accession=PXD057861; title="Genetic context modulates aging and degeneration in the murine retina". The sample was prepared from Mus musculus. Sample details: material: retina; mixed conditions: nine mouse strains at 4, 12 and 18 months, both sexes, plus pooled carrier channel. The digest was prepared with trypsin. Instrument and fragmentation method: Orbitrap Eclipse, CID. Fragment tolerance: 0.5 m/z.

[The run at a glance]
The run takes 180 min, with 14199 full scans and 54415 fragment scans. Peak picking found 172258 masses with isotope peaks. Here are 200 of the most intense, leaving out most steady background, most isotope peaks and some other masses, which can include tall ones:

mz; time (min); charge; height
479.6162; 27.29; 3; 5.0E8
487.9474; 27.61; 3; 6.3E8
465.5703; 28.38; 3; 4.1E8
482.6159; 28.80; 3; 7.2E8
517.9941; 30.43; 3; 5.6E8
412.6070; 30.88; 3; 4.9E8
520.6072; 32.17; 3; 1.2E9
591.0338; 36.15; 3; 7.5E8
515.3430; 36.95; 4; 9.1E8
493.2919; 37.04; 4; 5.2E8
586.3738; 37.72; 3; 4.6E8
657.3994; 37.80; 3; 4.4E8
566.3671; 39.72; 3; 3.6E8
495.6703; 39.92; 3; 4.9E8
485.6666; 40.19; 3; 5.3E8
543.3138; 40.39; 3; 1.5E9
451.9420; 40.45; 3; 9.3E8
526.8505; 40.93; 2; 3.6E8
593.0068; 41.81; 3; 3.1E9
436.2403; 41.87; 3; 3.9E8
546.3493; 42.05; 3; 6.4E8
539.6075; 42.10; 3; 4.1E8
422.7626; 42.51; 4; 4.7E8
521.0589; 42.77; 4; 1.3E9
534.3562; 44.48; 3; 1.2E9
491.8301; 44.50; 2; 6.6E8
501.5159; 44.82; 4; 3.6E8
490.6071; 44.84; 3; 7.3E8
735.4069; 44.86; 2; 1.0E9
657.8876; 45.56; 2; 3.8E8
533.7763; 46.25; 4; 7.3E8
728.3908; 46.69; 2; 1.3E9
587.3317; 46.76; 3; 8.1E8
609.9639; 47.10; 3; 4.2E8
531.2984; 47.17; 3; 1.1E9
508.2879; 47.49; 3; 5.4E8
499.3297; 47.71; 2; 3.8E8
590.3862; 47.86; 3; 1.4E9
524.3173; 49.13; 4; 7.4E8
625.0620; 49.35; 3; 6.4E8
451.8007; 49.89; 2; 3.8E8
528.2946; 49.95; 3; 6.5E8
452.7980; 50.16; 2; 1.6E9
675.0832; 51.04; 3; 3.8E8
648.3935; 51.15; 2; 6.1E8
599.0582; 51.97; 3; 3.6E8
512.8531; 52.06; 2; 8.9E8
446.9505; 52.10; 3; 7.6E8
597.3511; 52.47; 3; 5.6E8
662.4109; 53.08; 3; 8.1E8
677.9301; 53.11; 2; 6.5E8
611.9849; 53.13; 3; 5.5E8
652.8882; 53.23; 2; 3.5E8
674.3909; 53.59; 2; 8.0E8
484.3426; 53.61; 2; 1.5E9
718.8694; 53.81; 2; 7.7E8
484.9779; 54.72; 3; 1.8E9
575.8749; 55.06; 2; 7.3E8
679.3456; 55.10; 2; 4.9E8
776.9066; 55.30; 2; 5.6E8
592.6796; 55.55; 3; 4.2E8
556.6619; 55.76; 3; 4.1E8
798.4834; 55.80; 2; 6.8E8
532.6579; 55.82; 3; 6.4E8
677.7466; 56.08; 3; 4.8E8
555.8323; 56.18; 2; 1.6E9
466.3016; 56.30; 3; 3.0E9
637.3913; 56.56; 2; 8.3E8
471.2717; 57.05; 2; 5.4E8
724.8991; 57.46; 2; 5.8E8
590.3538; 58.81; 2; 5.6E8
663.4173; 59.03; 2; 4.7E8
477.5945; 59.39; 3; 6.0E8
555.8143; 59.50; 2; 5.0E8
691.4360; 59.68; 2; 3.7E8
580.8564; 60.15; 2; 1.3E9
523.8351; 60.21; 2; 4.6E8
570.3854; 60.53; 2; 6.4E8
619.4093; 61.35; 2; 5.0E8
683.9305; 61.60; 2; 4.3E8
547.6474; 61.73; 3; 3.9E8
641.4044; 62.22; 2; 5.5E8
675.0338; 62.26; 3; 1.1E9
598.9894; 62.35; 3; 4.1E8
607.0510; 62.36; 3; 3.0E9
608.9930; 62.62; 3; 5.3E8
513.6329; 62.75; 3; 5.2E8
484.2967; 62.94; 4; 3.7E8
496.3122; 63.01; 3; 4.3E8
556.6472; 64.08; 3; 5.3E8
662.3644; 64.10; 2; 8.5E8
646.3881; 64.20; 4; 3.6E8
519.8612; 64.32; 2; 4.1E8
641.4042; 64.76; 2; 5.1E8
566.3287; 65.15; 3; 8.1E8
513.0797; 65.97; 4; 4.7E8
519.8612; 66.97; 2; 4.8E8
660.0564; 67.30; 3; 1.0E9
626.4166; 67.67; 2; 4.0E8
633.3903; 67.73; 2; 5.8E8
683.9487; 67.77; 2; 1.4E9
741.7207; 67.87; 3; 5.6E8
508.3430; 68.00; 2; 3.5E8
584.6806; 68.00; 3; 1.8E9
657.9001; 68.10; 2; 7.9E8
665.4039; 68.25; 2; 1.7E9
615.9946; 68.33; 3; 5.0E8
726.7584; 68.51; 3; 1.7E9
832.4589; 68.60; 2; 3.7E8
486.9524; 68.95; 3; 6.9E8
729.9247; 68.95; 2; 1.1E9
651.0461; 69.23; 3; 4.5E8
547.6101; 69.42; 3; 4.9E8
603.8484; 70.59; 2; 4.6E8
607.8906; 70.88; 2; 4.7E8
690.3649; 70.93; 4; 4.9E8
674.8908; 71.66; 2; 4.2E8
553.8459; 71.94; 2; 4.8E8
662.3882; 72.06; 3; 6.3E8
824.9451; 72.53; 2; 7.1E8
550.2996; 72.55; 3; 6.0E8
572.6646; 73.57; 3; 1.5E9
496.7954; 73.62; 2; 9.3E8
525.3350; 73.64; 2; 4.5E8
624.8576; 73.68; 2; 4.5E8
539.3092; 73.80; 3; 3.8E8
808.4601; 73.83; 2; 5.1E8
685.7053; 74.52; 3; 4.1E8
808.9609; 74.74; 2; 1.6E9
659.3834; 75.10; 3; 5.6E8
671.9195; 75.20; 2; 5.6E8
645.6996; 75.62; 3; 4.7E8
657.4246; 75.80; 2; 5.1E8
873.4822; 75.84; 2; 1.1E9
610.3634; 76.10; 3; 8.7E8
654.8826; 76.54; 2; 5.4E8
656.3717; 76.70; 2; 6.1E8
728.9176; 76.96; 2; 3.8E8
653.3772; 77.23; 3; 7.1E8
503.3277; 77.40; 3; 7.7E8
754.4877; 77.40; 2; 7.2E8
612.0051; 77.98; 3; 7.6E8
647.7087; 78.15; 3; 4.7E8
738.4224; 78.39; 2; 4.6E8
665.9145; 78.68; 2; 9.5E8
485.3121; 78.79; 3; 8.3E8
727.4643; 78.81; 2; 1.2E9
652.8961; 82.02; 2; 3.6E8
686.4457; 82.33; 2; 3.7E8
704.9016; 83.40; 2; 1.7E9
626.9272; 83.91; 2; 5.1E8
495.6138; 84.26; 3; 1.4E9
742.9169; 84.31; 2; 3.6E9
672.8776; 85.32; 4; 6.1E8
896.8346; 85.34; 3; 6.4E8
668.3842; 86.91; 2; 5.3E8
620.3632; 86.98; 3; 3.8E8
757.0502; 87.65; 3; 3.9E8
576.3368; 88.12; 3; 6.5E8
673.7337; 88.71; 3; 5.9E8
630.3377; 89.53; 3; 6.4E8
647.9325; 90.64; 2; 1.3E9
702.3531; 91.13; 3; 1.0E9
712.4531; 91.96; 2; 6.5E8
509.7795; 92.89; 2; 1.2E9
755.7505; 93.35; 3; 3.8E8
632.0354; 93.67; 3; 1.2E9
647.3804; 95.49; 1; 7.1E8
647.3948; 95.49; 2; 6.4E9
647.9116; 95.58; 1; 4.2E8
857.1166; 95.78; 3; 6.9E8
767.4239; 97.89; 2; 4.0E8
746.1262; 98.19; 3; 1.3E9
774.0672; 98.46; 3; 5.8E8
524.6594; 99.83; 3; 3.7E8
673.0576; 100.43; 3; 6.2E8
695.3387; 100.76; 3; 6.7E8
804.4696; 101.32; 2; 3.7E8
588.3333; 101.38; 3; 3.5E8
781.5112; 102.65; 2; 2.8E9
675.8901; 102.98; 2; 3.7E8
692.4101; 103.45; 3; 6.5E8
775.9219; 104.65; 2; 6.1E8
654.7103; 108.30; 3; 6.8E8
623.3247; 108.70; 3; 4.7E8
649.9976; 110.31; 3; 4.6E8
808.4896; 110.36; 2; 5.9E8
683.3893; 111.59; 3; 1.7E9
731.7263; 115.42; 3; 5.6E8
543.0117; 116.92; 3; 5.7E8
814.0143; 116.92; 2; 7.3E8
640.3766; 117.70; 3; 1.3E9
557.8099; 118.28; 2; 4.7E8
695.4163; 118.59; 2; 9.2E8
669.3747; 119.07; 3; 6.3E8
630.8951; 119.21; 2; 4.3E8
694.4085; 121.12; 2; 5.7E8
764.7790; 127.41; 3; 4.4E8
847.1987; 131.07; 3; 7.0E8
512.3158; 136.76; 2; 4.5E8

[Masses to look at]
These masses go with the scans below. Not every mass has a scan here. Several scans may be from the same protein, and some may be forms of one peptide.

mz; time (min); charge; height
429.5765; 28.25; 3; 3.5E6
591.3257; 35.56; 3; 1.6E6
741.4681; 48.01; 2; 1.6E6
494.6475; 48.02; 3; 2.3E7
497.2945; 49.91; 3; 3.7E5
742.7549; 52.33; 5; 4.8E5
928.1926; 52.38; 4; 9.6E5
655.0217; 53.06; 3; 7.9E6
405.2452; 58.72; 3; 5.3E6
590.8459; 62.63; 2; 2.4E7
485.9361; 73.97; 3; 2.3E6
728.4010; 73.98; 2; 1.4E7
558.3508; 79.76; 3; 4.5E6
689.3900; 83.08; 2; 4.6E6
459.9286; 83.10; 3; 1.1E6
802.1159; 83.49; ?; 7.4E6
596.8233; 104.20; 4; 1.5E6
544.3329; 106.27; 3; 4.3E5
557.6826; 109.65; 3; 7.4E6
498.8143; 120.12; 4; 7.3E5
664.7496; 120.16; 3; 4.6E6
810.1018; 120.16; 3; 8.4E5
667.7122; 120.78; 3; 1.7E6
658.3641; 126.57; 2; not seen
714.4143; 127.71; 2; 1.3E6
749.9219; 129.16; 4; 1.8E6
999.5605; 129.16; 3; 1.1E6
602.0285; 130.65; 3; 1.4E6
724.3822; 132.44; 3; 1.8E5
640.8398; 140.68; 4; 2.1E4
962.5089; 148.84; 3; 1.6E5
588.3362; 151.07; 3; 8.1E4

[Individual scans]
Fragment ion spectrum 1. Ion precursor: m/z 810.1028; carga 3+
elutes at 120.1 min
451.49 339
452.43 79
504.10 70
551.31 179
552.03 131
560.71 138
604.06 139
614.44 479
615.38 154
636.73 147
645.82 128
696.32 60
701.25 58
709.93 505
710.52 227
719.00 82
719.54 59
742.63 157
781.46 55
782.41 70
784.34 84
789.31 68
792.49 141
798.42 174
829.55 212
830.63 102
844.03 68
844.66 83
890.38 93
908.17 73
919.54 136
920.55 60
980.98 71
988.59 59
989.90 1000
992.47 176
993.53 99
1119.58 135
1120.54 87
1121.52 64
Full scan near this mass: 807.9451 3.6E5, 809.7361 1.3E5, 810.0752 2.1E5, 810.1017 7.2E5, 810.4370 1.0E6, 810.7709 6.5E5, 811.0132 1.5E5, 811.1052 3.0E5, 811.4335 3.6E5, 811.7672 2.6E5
Interpretation: (+304.21)-MALDLASLSTEYSQYK(+304.21)
P(correct): 99%
Lower-ranked matches: none
Protein: Tetratricopeptide repeat protein 8 (Ttc8, Q8VD72)
Marked peaks: y1 451.49; y2 614.44; y3 742.63; y4 829.55; y5 992.47; b6 919.54; b8 1119.58; b8++ 560.71; b9++ 604.06; b11++ 719.00; b13++ 844.03; b14++ 908.17; b15++ 989.90; b8-H2O++ 551.31; b11-H2O++ 709.93; y1 isotope 452.43; y2 isotope 615.38; y4 isotope 830.63; b6 isotope 920.55; y5 isotope 993.53; b8 isotope 1120.54

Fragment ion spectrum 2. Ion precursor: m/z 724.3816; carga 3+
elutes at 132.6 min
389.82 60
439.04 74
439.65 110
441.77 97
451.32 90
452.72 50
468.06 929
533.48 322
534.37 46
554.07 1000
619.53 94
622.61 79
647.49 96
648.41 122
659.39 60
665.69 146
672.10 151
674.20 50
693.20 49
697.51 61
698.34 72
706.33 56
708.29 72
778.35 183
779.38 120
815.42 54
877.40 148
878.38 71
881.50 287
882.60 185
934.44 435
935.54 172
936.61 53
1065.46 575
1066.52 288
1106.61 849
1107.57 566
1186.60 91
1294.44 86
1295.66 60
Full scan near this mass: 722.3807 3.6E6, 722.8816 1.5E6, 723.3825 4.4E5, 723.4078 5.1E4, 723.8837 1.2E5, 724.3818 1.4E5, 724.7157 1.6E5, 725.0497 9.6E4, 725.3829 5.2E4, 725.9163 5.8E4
Interpretation: (+304.21)-IC(+57.02)SLVGMPQPDFSFLR
P(correct): 90%
Lower-ranked matches: none
Protein: 5'-3' exoribonuclease 1 (Xrn1, P97789)
Marked peaks: y7 881.50; y9 1106.61; y9++ 554.07; y10++ 619.53; y11 1294.44; y12++ 697.51; b4 778.35; b4++ 389.82; b6 934.44; b7 1065.46; b7++ 533.48; y11++ or b3-H2O 647.49; b5 or y15++ 877.40; y7 isotope 882.60; b6 isotope 935.54; b7 isotope 1066.52; y9 isotope 1107.57

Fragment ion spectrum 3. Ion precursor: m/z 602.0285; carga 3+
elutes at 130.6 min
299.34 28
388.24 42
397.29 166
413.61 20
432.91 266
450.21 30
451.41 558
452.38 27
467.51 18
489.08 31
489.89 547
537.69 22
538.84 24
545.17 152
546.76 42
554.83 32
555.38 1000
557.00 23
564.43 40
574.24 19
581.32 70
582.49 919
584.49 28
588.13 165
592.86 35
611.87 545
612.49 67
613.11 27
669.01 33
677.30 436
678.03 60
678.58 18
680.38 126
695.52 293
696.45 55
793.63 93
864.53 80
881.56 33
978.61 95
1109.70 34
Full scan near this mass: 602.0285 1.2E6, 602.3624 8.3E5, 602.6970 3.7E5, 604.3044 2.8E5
Interpretation: (+304.21)-YLVLANMLMK(+304.21)
P(correct): 99%
Lower-ranked matches: none
Protein: COP9 signalosome complex subunit 2 (Cops2, P61202)
Marked peaks: y1 451.41; y2 582.49; y3 695.52; b2 581.32; b3 680.38; b4 793.63; b4++ 397.29; b5 864.53; b5++ 432.91; b6 978.61; b6++ 489.89; b7 1109.70; b7++ 555.38; b8++ 611.87; b9++ 677.30; y1 isotope 452.38; y3 isotope 696.45

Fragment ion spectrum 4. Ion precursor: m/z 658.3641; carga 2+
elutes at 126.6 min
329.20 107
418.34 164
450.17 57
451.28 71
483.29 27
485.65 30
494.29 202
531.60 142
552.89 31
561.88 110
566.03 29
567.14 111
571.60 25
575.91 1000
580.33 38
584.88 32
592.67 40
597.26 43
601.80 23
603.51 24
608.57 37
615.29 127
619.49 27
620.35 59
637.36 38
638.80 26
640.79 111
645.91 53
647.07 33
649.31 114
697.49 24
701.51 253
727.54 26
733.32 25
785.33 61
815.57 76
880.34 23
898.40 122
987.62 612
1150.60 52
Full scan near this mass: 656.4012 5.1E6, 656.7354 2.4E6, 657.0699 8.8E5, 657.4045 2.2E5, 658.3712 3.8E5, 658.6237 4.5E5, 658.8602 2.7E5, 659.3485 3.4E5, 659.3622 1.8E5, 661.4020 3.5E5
Interpretation: (+304.21)-IIGINGDYF
P(correct): 99%
Lower-ranked matches: none
Protein: T-complex protein 1 subunit alpha (Tcp1, P11983)
Marked peaks: y2 329.20; y5 615.29; y7 785.33; y8 898.40; b1 418.34; b2 531.60; b4 701.51; b5 815.57; b7 987.62; b8 1150.60; y4-H2O 483.29; y5-H2O 597.26; p-H2O++ 649.31

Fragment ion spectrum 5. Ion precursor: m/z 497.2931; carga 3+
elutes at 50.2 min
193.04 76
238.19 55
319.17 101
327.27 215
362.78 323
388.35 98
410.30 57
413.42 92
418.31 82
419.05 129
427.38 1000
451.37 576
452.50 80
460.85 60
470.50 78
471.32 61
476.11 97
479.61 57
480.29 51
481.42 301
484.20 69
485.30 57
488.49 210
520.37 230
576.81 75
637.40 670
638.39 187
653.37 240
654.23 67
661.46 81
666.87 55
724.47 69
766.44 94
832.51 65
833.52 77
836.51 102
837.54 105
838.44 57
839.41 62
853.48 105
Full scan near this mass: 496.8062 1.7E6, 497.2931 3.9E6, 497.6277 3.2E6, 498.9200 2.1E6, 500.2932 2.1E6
Interpretation: (+304.21)-QFWSSVK(+304.21)
P(correct): 85%
Lower-ranked matches: none
Protein: PAX3- and PAX7-binding protein 1 (Paxbp1, P58501)
Marked peaks: y1 451.37; y3 637.40; y3++ 319.17; y4 724.47; y4++ 362.78; b3 766.44; b4 853.48; b4++ 427.38; b4-H2O++ 418.31; b6++ or y6-H2O++ 520.37; y1 isotope 452.50; y3 isotope 638.39

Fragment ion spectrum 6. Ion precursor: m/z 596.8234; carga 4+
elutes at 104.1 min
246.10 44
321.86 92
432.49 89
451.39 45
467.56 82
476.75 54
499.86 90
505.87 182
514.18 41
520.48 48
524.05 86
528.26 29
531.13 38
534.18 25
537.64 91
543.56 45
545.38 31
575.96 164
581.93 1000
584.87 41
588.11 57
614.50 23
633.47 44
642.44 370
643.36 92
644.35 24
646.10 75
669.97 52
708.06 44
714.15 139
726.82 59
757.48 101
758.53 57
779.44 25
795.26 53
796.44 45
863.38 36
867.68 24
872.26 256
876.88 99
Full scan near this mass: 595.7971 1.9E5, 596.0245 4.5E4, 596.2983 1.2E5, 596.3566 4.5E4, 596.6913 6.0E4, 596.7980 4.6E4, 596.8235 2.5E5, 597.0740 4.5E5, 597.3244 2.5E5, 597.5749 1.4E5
Interpretation: (+304.21)-NTIYHLMLHSLDPLGEAR
P(correct): 99%
Lower-ranked matches: none
Protein: Sodium/potassium/calcium exchanger 1 (Slc24a1, Q91WD8)
Marked peaks: y2 246.10; y4 432.49; y5 545.38; y6 642.44; y6++ 321.86; y7 757.48; y12++ 669.97; y14++ 795.26; y15++ 876.88; b2 520.48; b3 633.47; b5++ 467.56; b6++ 524.05; b10+++ 505.87; b12++ 872.26; b12+++ 581.93; b4-NH3 779.44; b16+++ or b9++ 714.15; y6 isotope 643.36; y7 isotope 758.53

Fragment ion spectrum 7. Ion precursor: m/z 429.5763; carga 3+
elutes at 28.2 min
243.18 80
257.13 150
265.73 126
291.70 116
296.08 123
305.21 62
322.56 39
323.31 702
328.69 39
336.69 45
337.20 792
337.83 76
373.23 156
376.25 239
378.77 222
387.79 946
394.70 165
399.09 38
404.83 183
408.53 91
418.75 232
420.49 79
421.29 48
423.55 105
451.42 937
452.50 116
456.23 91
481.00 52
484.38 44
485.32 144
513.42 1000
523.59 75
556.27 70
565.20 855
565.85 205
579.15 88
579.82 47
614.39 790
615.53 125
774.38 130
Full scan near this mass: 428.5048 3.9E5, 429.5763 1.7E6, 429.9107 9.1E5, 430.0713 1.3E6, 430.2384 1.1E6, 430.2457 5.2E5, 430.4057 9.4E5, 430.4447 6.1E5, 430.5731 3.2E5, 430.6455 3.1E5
Interpretation: none found

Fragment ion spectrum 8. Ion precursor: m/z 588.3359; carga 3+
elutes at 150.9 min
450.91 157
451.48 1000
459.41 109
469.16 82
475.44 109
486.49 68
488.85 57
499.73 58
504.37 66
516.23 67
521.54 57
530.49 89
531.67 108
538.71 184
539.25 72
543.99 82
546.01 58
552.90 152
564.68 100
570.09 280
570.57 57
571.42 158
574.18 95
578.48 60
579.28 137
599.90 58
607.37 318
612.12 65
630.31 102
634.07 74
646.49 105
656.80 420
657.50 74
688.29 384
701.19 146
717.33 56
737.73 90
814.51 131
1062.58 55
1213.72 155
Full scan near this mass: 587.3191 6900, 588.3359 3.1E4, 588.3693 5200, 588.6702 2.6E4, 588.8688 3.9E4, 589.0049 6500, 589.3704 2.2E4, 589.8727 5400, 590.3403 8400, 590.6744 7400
Interpretation: (+42.01)-MDVSLLLNVEGVK(+304.21)
P(correct): 99%
Lower-ranked matches: none
Protein: Aryl-hydrocarbon-interacting protein-like 1 (Aipl1, Q924K1)
Marked peaks: y1 451.48; y7 1062.58; y7++ 531.67; y10++ 688.29; b6 701.19; b7 814.51; b11 1213.72; b12++ 656.80; b10-H2O++ 570.09; y6++ or b4 475.44; b10++ or y8-H2O++ 579.28; y3 or b11++ 607.37

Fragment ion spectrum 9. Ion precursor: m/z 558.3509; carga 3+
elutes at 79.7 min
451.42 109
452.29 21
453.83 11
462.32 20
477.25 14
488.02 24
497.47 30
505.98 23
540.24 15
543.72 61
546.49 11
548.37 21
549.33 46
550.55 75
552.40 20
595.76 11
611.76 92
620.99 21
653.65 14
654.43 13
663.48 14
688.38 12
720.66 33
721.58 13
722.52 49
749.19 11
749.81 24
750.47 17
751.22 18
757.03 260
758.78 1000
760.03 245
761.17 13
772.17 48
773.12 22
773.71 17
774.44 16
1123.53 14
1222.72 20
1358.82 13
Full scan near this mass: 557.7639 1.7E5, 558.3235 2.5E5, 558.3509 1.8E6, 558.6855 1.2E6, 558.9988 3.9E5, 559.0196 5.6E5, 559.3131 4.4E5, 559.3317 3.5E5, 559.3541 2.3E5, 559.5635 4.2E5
Interpretation: (+304.21)-RPFFTGLVK(+304.21)
P(correct): 98%
Lower-ranked matches: none
Protein: Nucleoside diphosphate kinase A (Nme1, P15532)
Marked peaks: y1 451.42; y2 550.55; y4 720.66; b6++ 505.98; b8 1222.72; b8++ 611.76; p-H2O+++ 552.40; y1 isotope 452.29; y4 isotope 721.58

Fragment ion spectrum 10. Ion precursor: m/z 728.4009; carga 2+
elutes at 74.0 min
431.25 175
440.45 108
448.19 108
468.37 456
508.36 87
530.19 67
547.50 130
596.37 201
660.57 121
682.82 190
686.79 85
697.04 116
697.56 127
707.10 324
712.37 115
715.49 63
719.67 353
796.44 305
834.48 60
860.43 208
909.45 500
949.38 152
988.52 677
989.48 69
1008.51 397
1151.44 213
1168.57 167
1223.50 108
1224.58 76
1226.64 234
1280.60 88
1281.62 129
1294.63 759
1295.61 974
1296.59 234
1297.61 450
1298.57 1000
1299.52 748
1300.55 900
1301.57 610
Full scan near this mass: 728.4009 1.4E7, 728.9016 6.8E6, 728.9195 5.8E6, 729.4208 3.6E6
Interpretation: (+304.21)-YQEAIVC(+57.02)LR
P(correct): 99%
Lower-ranked matches: none
Protein: Aryl-hydrocarbon-interacting protein-like 1 (Aipl1, Q924K1)
Marked peaks: y3 448.19; y5 660.57; y7 860.43; y8 988.52; b1 468.37; b2 596.37; b4 796.44; b5 909.45; b6 1008.51; b7 1168.57; b8 1281.62; y4-NH3 530.19; p-H2O++ 719.67; y8 isotope 989.48

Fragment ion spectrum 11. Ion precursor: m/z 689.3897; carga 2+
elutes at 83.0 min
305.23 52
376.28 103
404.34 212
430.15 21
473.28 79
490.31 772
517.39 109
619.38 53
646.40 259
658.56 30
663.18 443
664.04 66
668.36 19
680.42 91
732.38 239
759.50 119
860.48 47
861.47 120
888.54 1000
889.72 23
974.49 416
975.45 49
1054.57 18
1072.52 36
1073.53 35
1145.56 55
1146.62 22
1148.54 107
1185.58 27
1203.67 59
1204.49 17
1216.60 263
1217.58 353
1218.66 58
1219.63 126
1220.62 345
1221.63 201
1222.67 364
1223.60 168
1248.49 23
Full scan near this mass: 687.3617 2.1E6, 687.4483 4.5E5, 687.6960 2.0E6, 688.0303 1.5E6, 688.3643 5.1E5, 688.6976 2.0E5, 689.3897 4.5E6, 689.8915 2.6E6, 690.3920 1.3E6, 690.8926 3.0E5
Interpretation: (+304.21)-VLELEPSMR
P(correct): 99%
Lower-ranked matches: none
Protein: Aryl-hydrocarbon-interacting protein-like 1 (Aipl1, Q924K1)
Marked peaks: y4 490.31; y5 619.38; y6 732.38; y7 861.47; y8 974.49; b1 404.34; b2 517.39; b3 646.40; b4 759.50; b5 888.54; b7 1072.52; b8 1203.67; y4-NH3 473.28; b7-H2O 1054.57; b8-H2O 1185.58; a1 376.28; a5 860.48; p-H2O++ 680.42; b5 isotope 889.72; y8 isotope 975.45; b8 isotope 1204.49

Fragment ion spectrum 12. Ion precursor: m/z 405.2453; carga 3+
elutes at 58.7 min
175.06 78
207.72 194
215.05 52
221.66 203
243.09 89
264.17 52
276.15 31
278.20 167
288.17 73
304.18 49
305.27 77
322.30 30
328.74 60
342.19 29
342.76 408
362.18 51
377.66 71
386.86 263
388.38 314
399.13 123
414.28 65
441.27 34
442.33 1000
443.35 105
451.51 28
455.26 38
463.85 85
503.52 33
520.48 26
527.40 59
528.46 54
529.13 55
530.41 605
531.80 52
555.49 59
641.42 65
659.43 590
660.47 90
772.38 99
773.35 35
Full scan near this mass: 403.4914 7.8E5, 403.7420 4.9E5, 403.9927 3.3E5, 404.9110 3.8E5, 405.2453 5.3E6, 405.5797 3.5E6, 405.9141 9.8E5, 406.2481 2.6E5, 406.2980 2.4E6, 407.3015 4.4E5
Interpretation: (+304.21)-HIEELLR
P(correct): 95%
Lower-ranked matches: none
Protein: COP9 signalosome complex subunit 2 (Cops2, P61202)
Marked peaks: y1 175.06; y2 288.17; y4 530.41; y5 659.43; y6 772.38; y6++ 386.86; b1 442.33; b1++ 221.66; b2 555.49; b2++ 278.20; b3++ 342.76; b5++ 463.85; b6++ 520.48; a1 414.28; a2 527.40; b1 isotope 443.35; y5 isotope 660.47; y6 isotope 773.35

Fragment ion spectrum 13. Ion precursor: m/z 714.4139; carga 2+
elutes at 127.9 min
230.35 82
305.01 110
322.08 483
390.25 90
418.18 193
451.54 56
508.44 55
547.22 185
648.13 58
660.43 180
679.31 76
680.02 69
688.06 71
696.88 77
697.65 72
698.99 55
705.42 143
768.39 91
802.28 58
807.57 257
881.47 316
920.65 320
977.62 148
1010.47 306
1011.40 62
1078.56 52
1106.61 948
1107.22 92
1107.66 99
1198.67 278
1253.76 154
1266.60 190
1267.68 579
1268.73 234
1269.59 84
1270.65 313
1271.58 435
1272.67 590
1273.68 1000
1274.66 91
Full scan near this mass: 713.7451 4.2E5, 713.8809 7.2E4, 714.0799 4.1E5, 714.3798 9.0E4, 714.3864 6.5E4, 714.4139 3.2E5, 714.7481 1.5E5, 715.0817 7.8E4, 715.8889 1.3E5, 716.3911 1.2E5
Interpretation: (+304.21)-LELFLGEFR
P(correct): 99%
Lower-ranked matches: none
Protein: Protein phosphatase 1E (Ppm1e, Q80TL0)
Marked peaks: y2 322.08; y4 508.44; y6 768.39; y7 881.47; y8 1010.47; b1 418.18; b2 547.22; b3 660.43; b4 807.57; b5 920.65; b6 977.62; b7 1106.61; b8 1253.76; y2-NH3 305.01; a1 390.25; a7 1078.56; p-H2O++ 705.42; y8 isotope 1011.40

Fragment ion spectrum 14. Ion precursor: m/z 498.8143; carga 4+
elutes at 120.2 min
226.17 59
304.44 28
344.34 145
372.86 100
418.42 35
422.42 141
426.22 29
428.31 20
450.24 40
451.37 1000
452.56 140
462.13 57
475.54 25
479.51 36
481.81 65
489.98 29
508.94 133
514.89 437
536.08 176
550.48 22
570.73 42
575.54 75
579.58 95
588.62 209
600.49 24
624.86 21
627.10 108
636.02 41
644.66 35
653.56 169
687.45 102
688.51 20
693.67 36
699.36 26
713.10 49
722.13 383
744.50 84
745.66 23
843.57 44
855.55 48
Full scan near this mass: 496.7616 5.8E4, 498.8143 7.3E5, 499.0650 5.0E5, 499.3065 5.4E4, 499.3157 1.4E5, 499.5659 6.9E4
Interpretation: (+304.21)-LGLVGVNLSLDGVK(+304.21)
P(correct): 99%
Lower-ranked matches: none
Protein: ATP-citrate synthase (Acly, Q91V92)
Marked peaks: y1 451.37; y1++ 226.17; y2 550.48; y8++ 575.54; y9++ 624.86; y10++ 653.56; b4 687.45; b4++ 344.34; b5 744.50; b5++ 372.86; b6 843.57; b6++ 422.42; b7++ 479.51; b8++ 536.08; b9++ 579.58; b10++ 636.02; b12++ 722.13; b10-H2O++ 627.10; y1 isotope 452.56; b4 isotope 688.51; b5 isotope 745.66

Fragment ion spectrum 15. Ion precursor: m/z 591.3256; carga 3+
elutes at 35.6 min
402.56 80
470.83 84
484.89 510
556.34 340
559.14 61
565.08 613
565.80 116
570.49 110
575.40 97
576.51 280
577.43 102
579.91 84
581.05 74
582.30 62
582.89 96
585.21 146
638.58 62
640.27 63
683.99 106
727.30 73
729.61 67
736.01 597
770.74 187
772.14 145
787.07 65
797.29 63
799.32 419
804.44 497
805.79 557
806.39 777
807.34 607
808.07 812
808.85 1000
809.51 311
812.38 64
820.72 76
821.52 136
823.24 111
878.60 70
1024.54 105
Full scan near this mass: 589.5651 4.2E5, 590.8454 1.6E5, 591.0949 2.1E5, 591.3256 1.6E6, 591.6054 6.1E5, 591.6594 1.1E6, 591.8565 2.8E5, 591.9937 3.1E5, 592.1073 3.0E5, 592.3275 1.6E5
Interpretation: (+304.21)-TAYTARPITSSSGR
P(correct): 99%
Lower-ranked matches: none
Protein: Tetratricopeptide repeat protein 8 (Ttc8, Q8VD72)
Marked peaks: y8 804.44; b5 812.38; b6++ 484.89; b11++ 727.30; b12++ 770.74; b13++ 799.32; y13++ or b10++ 683.99

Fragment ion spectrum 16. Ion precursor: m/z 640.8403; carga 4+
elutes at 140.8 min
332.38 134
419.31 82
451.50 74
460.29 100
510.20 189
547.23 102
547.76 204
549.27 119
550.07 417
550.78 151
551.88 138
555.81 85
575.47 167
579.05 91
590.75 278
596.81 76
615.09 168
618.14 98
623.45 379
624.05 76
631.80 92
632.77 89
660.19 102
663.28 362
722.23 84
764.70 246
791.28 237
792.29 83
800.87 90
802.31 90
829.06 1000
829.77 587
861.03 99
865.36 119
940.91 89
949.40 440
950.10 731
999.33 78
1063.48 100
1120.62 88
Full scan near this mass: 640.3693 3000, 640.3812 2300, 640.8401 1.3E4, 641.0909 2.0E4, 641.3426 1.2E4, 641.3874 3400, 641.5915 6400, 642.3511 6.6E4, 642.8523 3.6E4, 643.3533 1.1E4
Interpretation: (+304.21)-LLEEFVNHIQELQIMDER
P(correct): 90%
Lower-ranked matches: none
Protein: Exocyst complex component 5 (Exoc5, Q3TPX4)
Marked peaks: y3 419.31; y4 550.07; y5 663.28; y5++ 332.38; y6 791.28; b3 660.19; b7++ 575.47; b10++ 764.70; b11++ 829.06; b13++ 949.40; y6 isotope 792.29

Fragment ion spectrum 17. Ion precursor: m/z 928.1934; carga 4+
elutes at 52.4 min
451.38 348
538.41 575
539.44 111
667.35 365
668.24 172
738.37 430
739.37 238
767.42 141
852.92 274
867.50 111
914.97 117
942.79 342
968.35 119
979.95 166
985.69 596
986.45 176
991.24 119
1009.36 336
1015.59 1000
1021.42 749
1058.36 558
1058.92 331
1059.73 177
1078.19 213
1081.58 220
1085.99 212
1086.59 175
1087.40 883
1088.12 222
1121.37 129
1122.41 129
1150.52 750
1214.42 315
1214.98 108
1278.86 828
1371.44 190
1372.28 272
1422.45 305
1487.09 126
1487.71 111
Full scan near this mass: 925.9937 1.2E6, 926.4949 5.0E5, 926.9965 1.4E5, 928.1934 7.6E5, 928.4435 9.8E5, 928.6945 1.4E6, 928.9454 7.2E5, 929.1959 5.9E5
Interpretation: (+304.21)-EDEQEGETEAEGK(+304.21)EEQEGETEAESK(+304.21)
P(correct): 99%
Lower-ranked matches: none
Protein: Sodium/potassium/calcium exchanger 1 (Slc24a1, Q91WD8)
Marked peaks: y1 451.38; y2 538.41; y3 667.35; y4 738.37; y5 867.50; y6 968.35; b7 1121.37; b13++ 1021.42; b14++ 1085.99; b15++ 1150.52; b16++ 1214.42; b17++ 1278.86; b19++ 1371.44; b21++ 1487.09; b20++ or b10 1422.45; y2 isotope 539.44; y3 isotope 668.24; y4 isotope 739.37

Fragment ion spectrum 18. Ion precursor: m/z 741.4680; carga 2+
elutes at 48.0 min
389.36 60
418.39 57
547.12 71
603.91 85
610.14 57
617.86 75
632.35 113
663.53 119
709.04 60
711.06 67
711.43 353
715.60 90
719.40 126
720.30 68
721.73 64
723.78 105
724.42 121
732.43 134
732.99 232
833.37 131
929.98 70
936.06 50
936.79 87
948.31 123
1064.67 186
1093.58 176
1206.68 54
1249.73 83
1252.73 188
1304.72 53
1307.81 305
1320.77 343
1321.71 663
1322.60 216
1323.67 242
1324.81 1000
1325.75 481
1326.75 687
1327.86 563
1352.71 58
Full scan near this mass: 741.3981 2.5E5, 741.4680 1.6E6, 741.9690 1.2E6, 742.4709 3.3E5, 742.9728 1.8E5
Interpretation: (+304.21)-LK(+304.21)NEITR
P(correct): 95%
Lower-ranked matches: none
Protein: Cullin-associated NEDD8-dissociated protein 1 (Cand1, Q6ZQ38)
Marked peaks: y3 389.36; y5 632.35; y6 1064.67; b1 418.39; b4 1093.58; b5 1206.68; b5++ 603.91; b6 1307.81; a3 936.79; p-H2O++ 732.43

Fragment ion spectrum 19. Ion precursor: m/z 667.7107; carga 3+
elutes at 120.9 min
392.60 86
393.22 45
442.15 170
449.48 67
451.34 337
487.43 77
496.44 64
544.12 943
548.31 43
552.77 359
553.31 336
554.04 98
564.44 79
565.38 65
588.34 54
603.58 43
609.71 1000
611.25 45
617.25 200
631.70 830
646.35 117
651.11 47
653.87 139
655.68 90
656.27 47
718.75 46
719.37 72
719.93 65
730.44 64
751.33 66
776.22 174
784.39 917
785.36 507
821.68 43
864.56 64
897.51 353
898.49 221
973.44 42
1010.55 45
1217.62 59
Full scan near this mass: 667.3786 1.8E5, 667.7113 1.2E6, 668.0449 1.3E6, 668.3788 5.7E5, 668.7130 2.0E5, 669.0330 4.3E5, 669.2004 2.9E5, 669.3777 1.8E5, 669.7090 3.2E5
Interpretation: (+304.21)-ALQLC(+57.02)TLLPYYSVR
P(correct): 90%
Lower-ranked matches: none
Protein: Diacylglycerol kinase epsilon (Dgke, Q9R1C6)
Marked peaks: y6 784.39; y6++ 392.60; y7 897.51; y7++ 449.48; y8 1010.55; b3 617.25; b4 730.44; b7++ 552.77; b8 1217.62; b8++ 609.71; b12++ 864.56; b6-H2O 973.44; b7-H2O++ 544.12; y6 isotope 785.36; y7 isotope 898.49

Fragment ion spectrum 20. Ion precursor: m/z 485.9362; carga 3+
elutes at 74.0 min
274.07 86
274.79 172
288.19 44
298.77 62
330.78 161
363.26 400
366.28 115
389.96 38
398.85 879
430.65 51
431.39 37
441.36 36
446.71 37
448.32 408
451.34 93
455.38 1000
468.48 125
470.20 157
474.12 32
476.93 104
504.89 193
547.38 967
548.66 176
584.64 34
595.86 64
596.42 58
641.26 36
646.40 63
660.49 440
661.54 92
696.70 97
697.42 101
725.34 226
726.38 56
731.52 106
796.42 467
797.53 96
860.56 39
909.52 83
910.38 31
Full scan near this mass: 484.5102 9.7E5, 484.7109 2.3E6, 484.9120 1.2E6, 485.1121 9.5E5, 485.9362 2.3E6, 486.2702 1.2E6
The same neutral mass as scan 10, at another charge and at about the same time. Shared peaks include that scan's b1, b2, b4, b5, y3, y5 and y7.
Interpretation: (+304.21)-YQEAIVC(+57.02)LR
P(correct): 99%
Lower-ranked matches: none
Protein: Aryl-hydrocarbon-interacting protein-like 1 (Aipl1, Q924K1)
Marked peaks: y2 288.19; y3 448.32; y4 547.38; y4++ 274.07; y5 660.49; y5++ 330.78; y6 731.52; y6++ 366.28; y7 860.56; b1 468.48; b2 596.42; b2++ 298.77; b3 725.34; b3++ 363.26; b4 796.42; b4++ 398.85; b5 909.52; b5++ 455.38; b6++ 504.89; b4-H2O++ 389.96; a3 697.42; y5 isotope 661.54; b3 isotope 726.38; b4 isotope 797.53; b5 isotope 910.38

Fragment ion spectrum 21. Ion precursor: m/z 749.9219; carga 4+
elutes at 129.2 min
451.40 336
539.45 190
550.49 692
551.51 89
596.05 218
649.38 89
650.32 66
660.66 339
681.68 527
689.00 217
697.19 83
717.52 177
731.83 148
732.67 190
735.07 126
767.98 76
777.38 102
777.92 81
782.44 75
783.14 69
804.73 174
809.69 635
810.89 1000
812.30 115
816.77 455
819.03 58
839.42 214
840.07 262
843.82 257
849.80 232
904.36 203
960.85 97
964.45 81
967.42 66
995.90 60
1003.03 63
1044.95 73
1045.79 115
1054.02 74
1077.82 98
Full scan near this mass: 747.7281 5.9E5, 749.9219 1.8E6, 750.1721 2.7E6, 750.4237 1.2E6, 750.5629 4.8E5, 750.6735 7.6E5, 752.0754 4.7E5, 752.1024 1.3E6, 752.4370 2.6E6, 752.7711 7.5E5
Interpretation: (+304.21)-IELC(+57.02)SGLLEGGTTPSMGVLQVVK(+304.21)
P(correct): 99%
Lower-ranked matches: none
Protein: Copper homeostasis protein cutC homolog (Cutc, Q9D8X1)
Marked peaks: y1 451.40; y2 550.49; y3 649.38; y4 777.38; y10++ 681.68; y11++ 731.83; y12++ 782.44; y13++ 810.89; y14++ 839.42; y15++ 904.36; y16++ 960.85; y18++ 1045.79; b6 964.45; b7 1077.82; b11++ 717.52; b12++ 767.98; b18++ 1054.02; b13-H2O++ 809.69; b3 or b9++ 660.66; y2 isotope 551.51

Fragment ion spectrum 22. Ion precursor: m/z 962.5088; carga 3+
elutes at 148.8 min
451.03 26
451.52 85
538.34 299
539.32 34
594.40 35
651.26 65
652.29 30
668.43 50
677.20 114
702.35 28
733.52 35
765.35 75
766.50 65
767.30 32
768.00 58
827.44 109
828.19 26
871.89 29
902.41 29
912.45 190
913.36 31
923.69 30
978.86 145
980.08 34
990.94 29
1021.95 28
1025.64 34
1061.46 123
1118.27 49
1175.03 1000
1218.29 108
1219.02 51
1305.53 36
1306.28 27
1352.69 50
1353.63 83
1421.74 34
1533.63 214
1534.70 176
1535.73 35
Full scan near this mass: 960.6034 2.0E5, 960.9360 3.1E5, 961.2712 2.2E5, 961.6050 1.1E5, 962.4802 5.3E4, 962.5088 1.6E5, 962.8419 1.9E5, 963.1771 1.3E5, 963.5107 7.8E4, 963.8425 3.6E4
Interpretation: (+304.21)-YTEEPFSFDLPETLFNISK(+304.21)
P(correct): 99%
Lower-ranked matches: none
Protein: Intraflagellar transport protein 122 homolog (Ift122, Q6NWV3)
Marked peaks: y2 538.34; y3 651.26; y4 765.35; y5 912.45; y6 1025.64; y9 1352.69; y9++ 677.20; y10++ 733.52; b4 827.44; b8 1305.53; b10 1533.63; b15++ 1061.46; b17++ 1175.03; b18++ 1218.29; b14-H2O++ or b14-NH3++ 978.86; y2 isotope 539.32; y3 isotope 652.29; y5 isotope 913.36; b10 isotope 1534.70

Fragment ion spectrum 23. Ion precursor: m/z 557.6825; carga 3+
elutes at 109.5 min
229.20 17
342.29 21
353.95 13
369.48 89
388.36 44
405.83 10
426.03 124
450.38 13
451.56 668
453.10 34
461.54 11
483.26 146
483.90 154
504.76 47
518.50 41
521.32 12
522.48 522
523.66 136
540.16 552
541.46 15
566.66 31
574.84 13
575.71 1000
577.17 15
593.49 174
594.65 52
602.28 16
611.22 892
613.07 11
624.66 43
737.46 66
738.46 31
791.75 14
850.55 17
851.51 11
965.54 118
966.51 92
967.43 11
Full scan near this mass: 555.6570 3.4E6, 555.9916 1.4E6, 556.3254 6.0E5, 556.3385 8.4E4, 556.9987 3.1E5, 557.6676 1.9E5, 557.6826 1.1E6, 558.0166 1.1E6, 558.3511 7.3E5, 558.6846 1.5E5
Interpretation: (+304.21)-GVYILDLAAK(+304.21)
P(correct): 99%
Lower-ranked matches: none
Protein: ATP-citrate synthase (Acly, Q91V92)
Marked peaks: y1 451.56; y2 522.48; y3 593.49; b3 624.66; b4 737.46; b4++ 369.48; b5++ 426.03; b6 965.54; b6++ 483.26; b7++ 540.16; b8++ 575.71; b9++ 611.22; b8-H2O++ 566.66; y2 isotope 523.66; y3 isotope 594.65; b4 isotope 738.46; b6 isotope 966.51

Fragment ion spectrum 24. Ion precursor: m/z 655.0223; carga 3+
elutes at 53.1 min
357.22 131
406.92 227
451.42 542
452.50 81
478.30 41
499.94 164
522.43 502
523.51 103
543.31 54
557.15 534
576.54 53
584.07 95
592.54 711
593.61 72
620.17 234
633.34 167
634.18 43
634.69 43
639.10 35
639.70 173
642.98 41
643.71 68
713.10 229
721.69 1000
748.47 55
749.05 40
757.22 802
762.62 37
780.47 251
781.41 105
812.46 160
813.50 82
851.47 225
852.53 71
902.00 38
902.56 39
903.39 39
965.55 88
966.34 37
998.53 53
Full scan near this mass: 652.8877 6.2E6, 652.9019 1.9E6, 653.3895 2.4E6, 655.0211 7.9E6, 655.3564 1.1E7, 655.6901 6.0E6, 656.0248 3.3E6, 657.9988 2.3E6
Interpretation: (+304.21)-AHAEVWNAEEAK(+304.21)
P(correct): 99%
Lower-ranked matches: none
Protein: Aryl-hydrocarbon-interacting protein-like 1 (Aipl1, Q924K1)
Marked peaks: y1 451.42; y2 522.43; y4 780.47; y5 851.47; y6 965.55; y7++ 576.54; b4++ 357.22; b5 812.46; b5++ 406.92; b6 998.53; b6++ 499.94; b7++ 557.15; b8++ 592.54; b10++ 721.69; b11++ 757.22; y3-H2O 633.34; y1 isotope 452.50; y2 isotope 523.51; y3-H2O isotope 634.18; y4 isotope 781.41; b5 isotope 813.50; y5 isotope 852.53

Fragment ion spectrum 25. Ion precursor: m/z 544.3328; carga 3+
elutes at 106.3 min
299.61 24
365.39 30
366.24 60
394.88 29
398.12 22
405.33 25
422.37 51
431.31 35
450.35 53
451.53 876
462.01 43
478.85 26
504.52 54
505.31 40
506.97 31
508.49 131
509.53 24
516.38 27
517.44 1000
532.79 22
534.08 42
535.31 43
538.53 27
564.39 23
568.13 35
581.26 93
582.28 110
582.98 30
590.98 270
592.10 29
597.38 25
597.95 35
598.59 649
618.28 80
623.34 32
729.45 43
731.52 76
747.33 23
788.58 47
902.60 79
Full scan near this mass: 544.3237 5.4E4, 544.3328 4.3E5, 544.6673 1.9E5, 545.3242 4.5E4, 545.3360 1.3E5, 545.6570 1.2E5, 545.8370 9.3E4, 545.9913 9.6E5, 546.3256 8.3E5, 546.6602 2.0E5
Interpretation: (+304.21)-SIIIGNMFK(+304.21)
P(correct): 99%
Lower-ranked matches: none
Protein: Aryl-hydrocarbon-interacting protein-like 1 (Aipl1, Q924K1)
Marked peaks: y2 598.59; y3 729.45; y4++ 422.37; b3 618.28; b4 731.52; b4++ 366.24; b5 788.58; b5++ 394.88; b6 902.60; b7++ 517.44; b8++ 590.98; b7-H2O++ 508.49; y1 or b6++ 451.53; b8-H2O++ or b8-NH3++ 582.28

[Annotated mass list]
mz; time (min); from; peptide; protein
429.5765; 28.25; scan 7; unknown; -
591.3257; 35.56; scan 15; (+304.21)-TAYTARPITSSSGR; Ttc8
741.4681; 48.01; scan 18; (+304.21)-LK(+304.21)NEITR; Cand1
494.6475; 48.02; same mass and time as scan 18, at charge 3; (+304.21)-LK(+304.21)NEITR; Cand1
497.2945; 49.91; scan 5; (+304.21)-QFWSSVK(+304.21); Paxbp1
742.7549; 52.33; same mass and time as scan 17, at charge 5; (+304.21)-EDEQEGETEAEGK(+304.21)EEQEGETEAESK(+304.21); Slc24a1
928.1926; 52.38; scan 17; (+304.21)-EDEQEGETEAEGK(+304.21)EEQEGETEAESK(+304.21); Slc24a1
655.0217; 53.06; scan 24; (+304.21)-AHAEVWNAEEAK(+304.21); Aipl1
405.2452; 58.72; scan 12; (+304.21)-HIEELLR; Cops2
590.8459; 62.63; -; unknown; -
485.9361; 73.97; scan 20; (+304.21)-YQEAIVC(+57.02)LR; Aipl1
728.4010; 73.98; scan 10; (+304.21)-YQEAIVC(+57.02)LR; Aipl1
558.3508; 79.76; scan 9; (+304.21)-RPFFTGLVK(+304.21); Nme1
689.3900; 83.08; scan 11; (+304.21)-VLELEPSMR; Aipl1
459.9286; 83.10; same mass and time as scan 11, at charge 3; (+304.21)-VLELEPSMR; Aipl1
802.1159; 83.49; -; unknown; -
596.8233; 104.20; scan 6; (+304.21)-NTIYHLMLHSLDPLGEAR; Slc24a1
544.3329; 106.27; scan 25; (+304.21)-SIIIGNMFK(+304.21); Aipl1
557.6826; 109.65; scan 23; (+304.21)-GVYILDLAAK(+304.21); Acly
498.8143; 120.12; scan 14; (+304.21)-LGLVGVNLSLDGVK(+304.21); Acly
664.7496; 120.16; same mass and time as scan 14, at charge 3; (+304.21)-LGLVGVNLSLDGVK(+304.21); Acly
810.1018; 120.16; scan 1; (+304.21)-MALDLASLSTEYSQYK(+304.21); Ttc8
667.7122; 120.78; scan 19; (+304.21)-ALQLC(+57.02)TLLPYYSVR; Dgke
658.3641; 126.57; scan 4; (+304.21)-IIGINGDYF; Tcp1
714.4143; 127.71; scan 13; (+304.21)-LELFLGEFR; Ppm1e
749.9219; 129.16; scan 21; (+304.21)-IELC(+57.02)SGLLEGGTTPSMGVLQVVK(+304.21); Cutc
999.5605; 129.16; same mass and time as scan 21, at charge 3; (+304.21)-IELC(+57.02)SGLLEGGTTPSMGVLQVVK(+304.21); Cutc
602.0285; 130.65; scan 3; (+304.21)-YLVLANMLMK(+304.21); Cops2
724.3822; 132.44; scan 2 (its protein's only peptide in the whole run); (+304.21)-IC(+57.02)SLVGMPQPDFSFLR; Xrn1 (rests on one peptide)
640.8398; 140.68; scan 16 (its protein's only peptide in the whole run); (+304.21)-LLEEFVNHIQELQIMDER; Exoc5 (rests on one peptide)
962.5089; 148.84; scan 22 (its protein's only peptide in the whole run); (+304.21)-YTEEPFSFDLPETLFNISK(+304.21); Ift122 (rests on one peptide)
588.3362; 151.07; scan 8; (+42.01)-MDVSLLLNVEGVK(+304.21); Aipl1

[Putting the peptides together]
- Scans 1 and 15: 2 peptides of Tetratricopeptide repeat protein 8 (Ttc8, Q8VD72). These scans cover residues 144-157 and 208-223 of its 515 residues.
- Scans 3 and 12: 2 peptides of COP9 signalosome complex subunit 2 (Cops2, P61202). These scans cover residues 279-288 and 346-352 of its 443 residues.
- Scans 6 and 17: 2 peptides of Sodium/potassium/calcium exchanger 1 (Slc24a1, Q91WD8). These scans cover residues 636-653 and 812-836 of its 1130 residues.
- Scans 8, 10, 11, 20, 24 and 25: 5 peptides of Aryl-hydrocarbon-interacting protein-like 1 (Aipl1, Q924K1). These scans cover residues 1-13, 60-68, 201-209, 273-284 and 290-298 of its 328 residues.
- Scans 14 and 23: 2 peptides of ATP-citrate synthase (Acly, Q91V92). These scans cover residues 69-82 and 211-220 of its 1091 residues.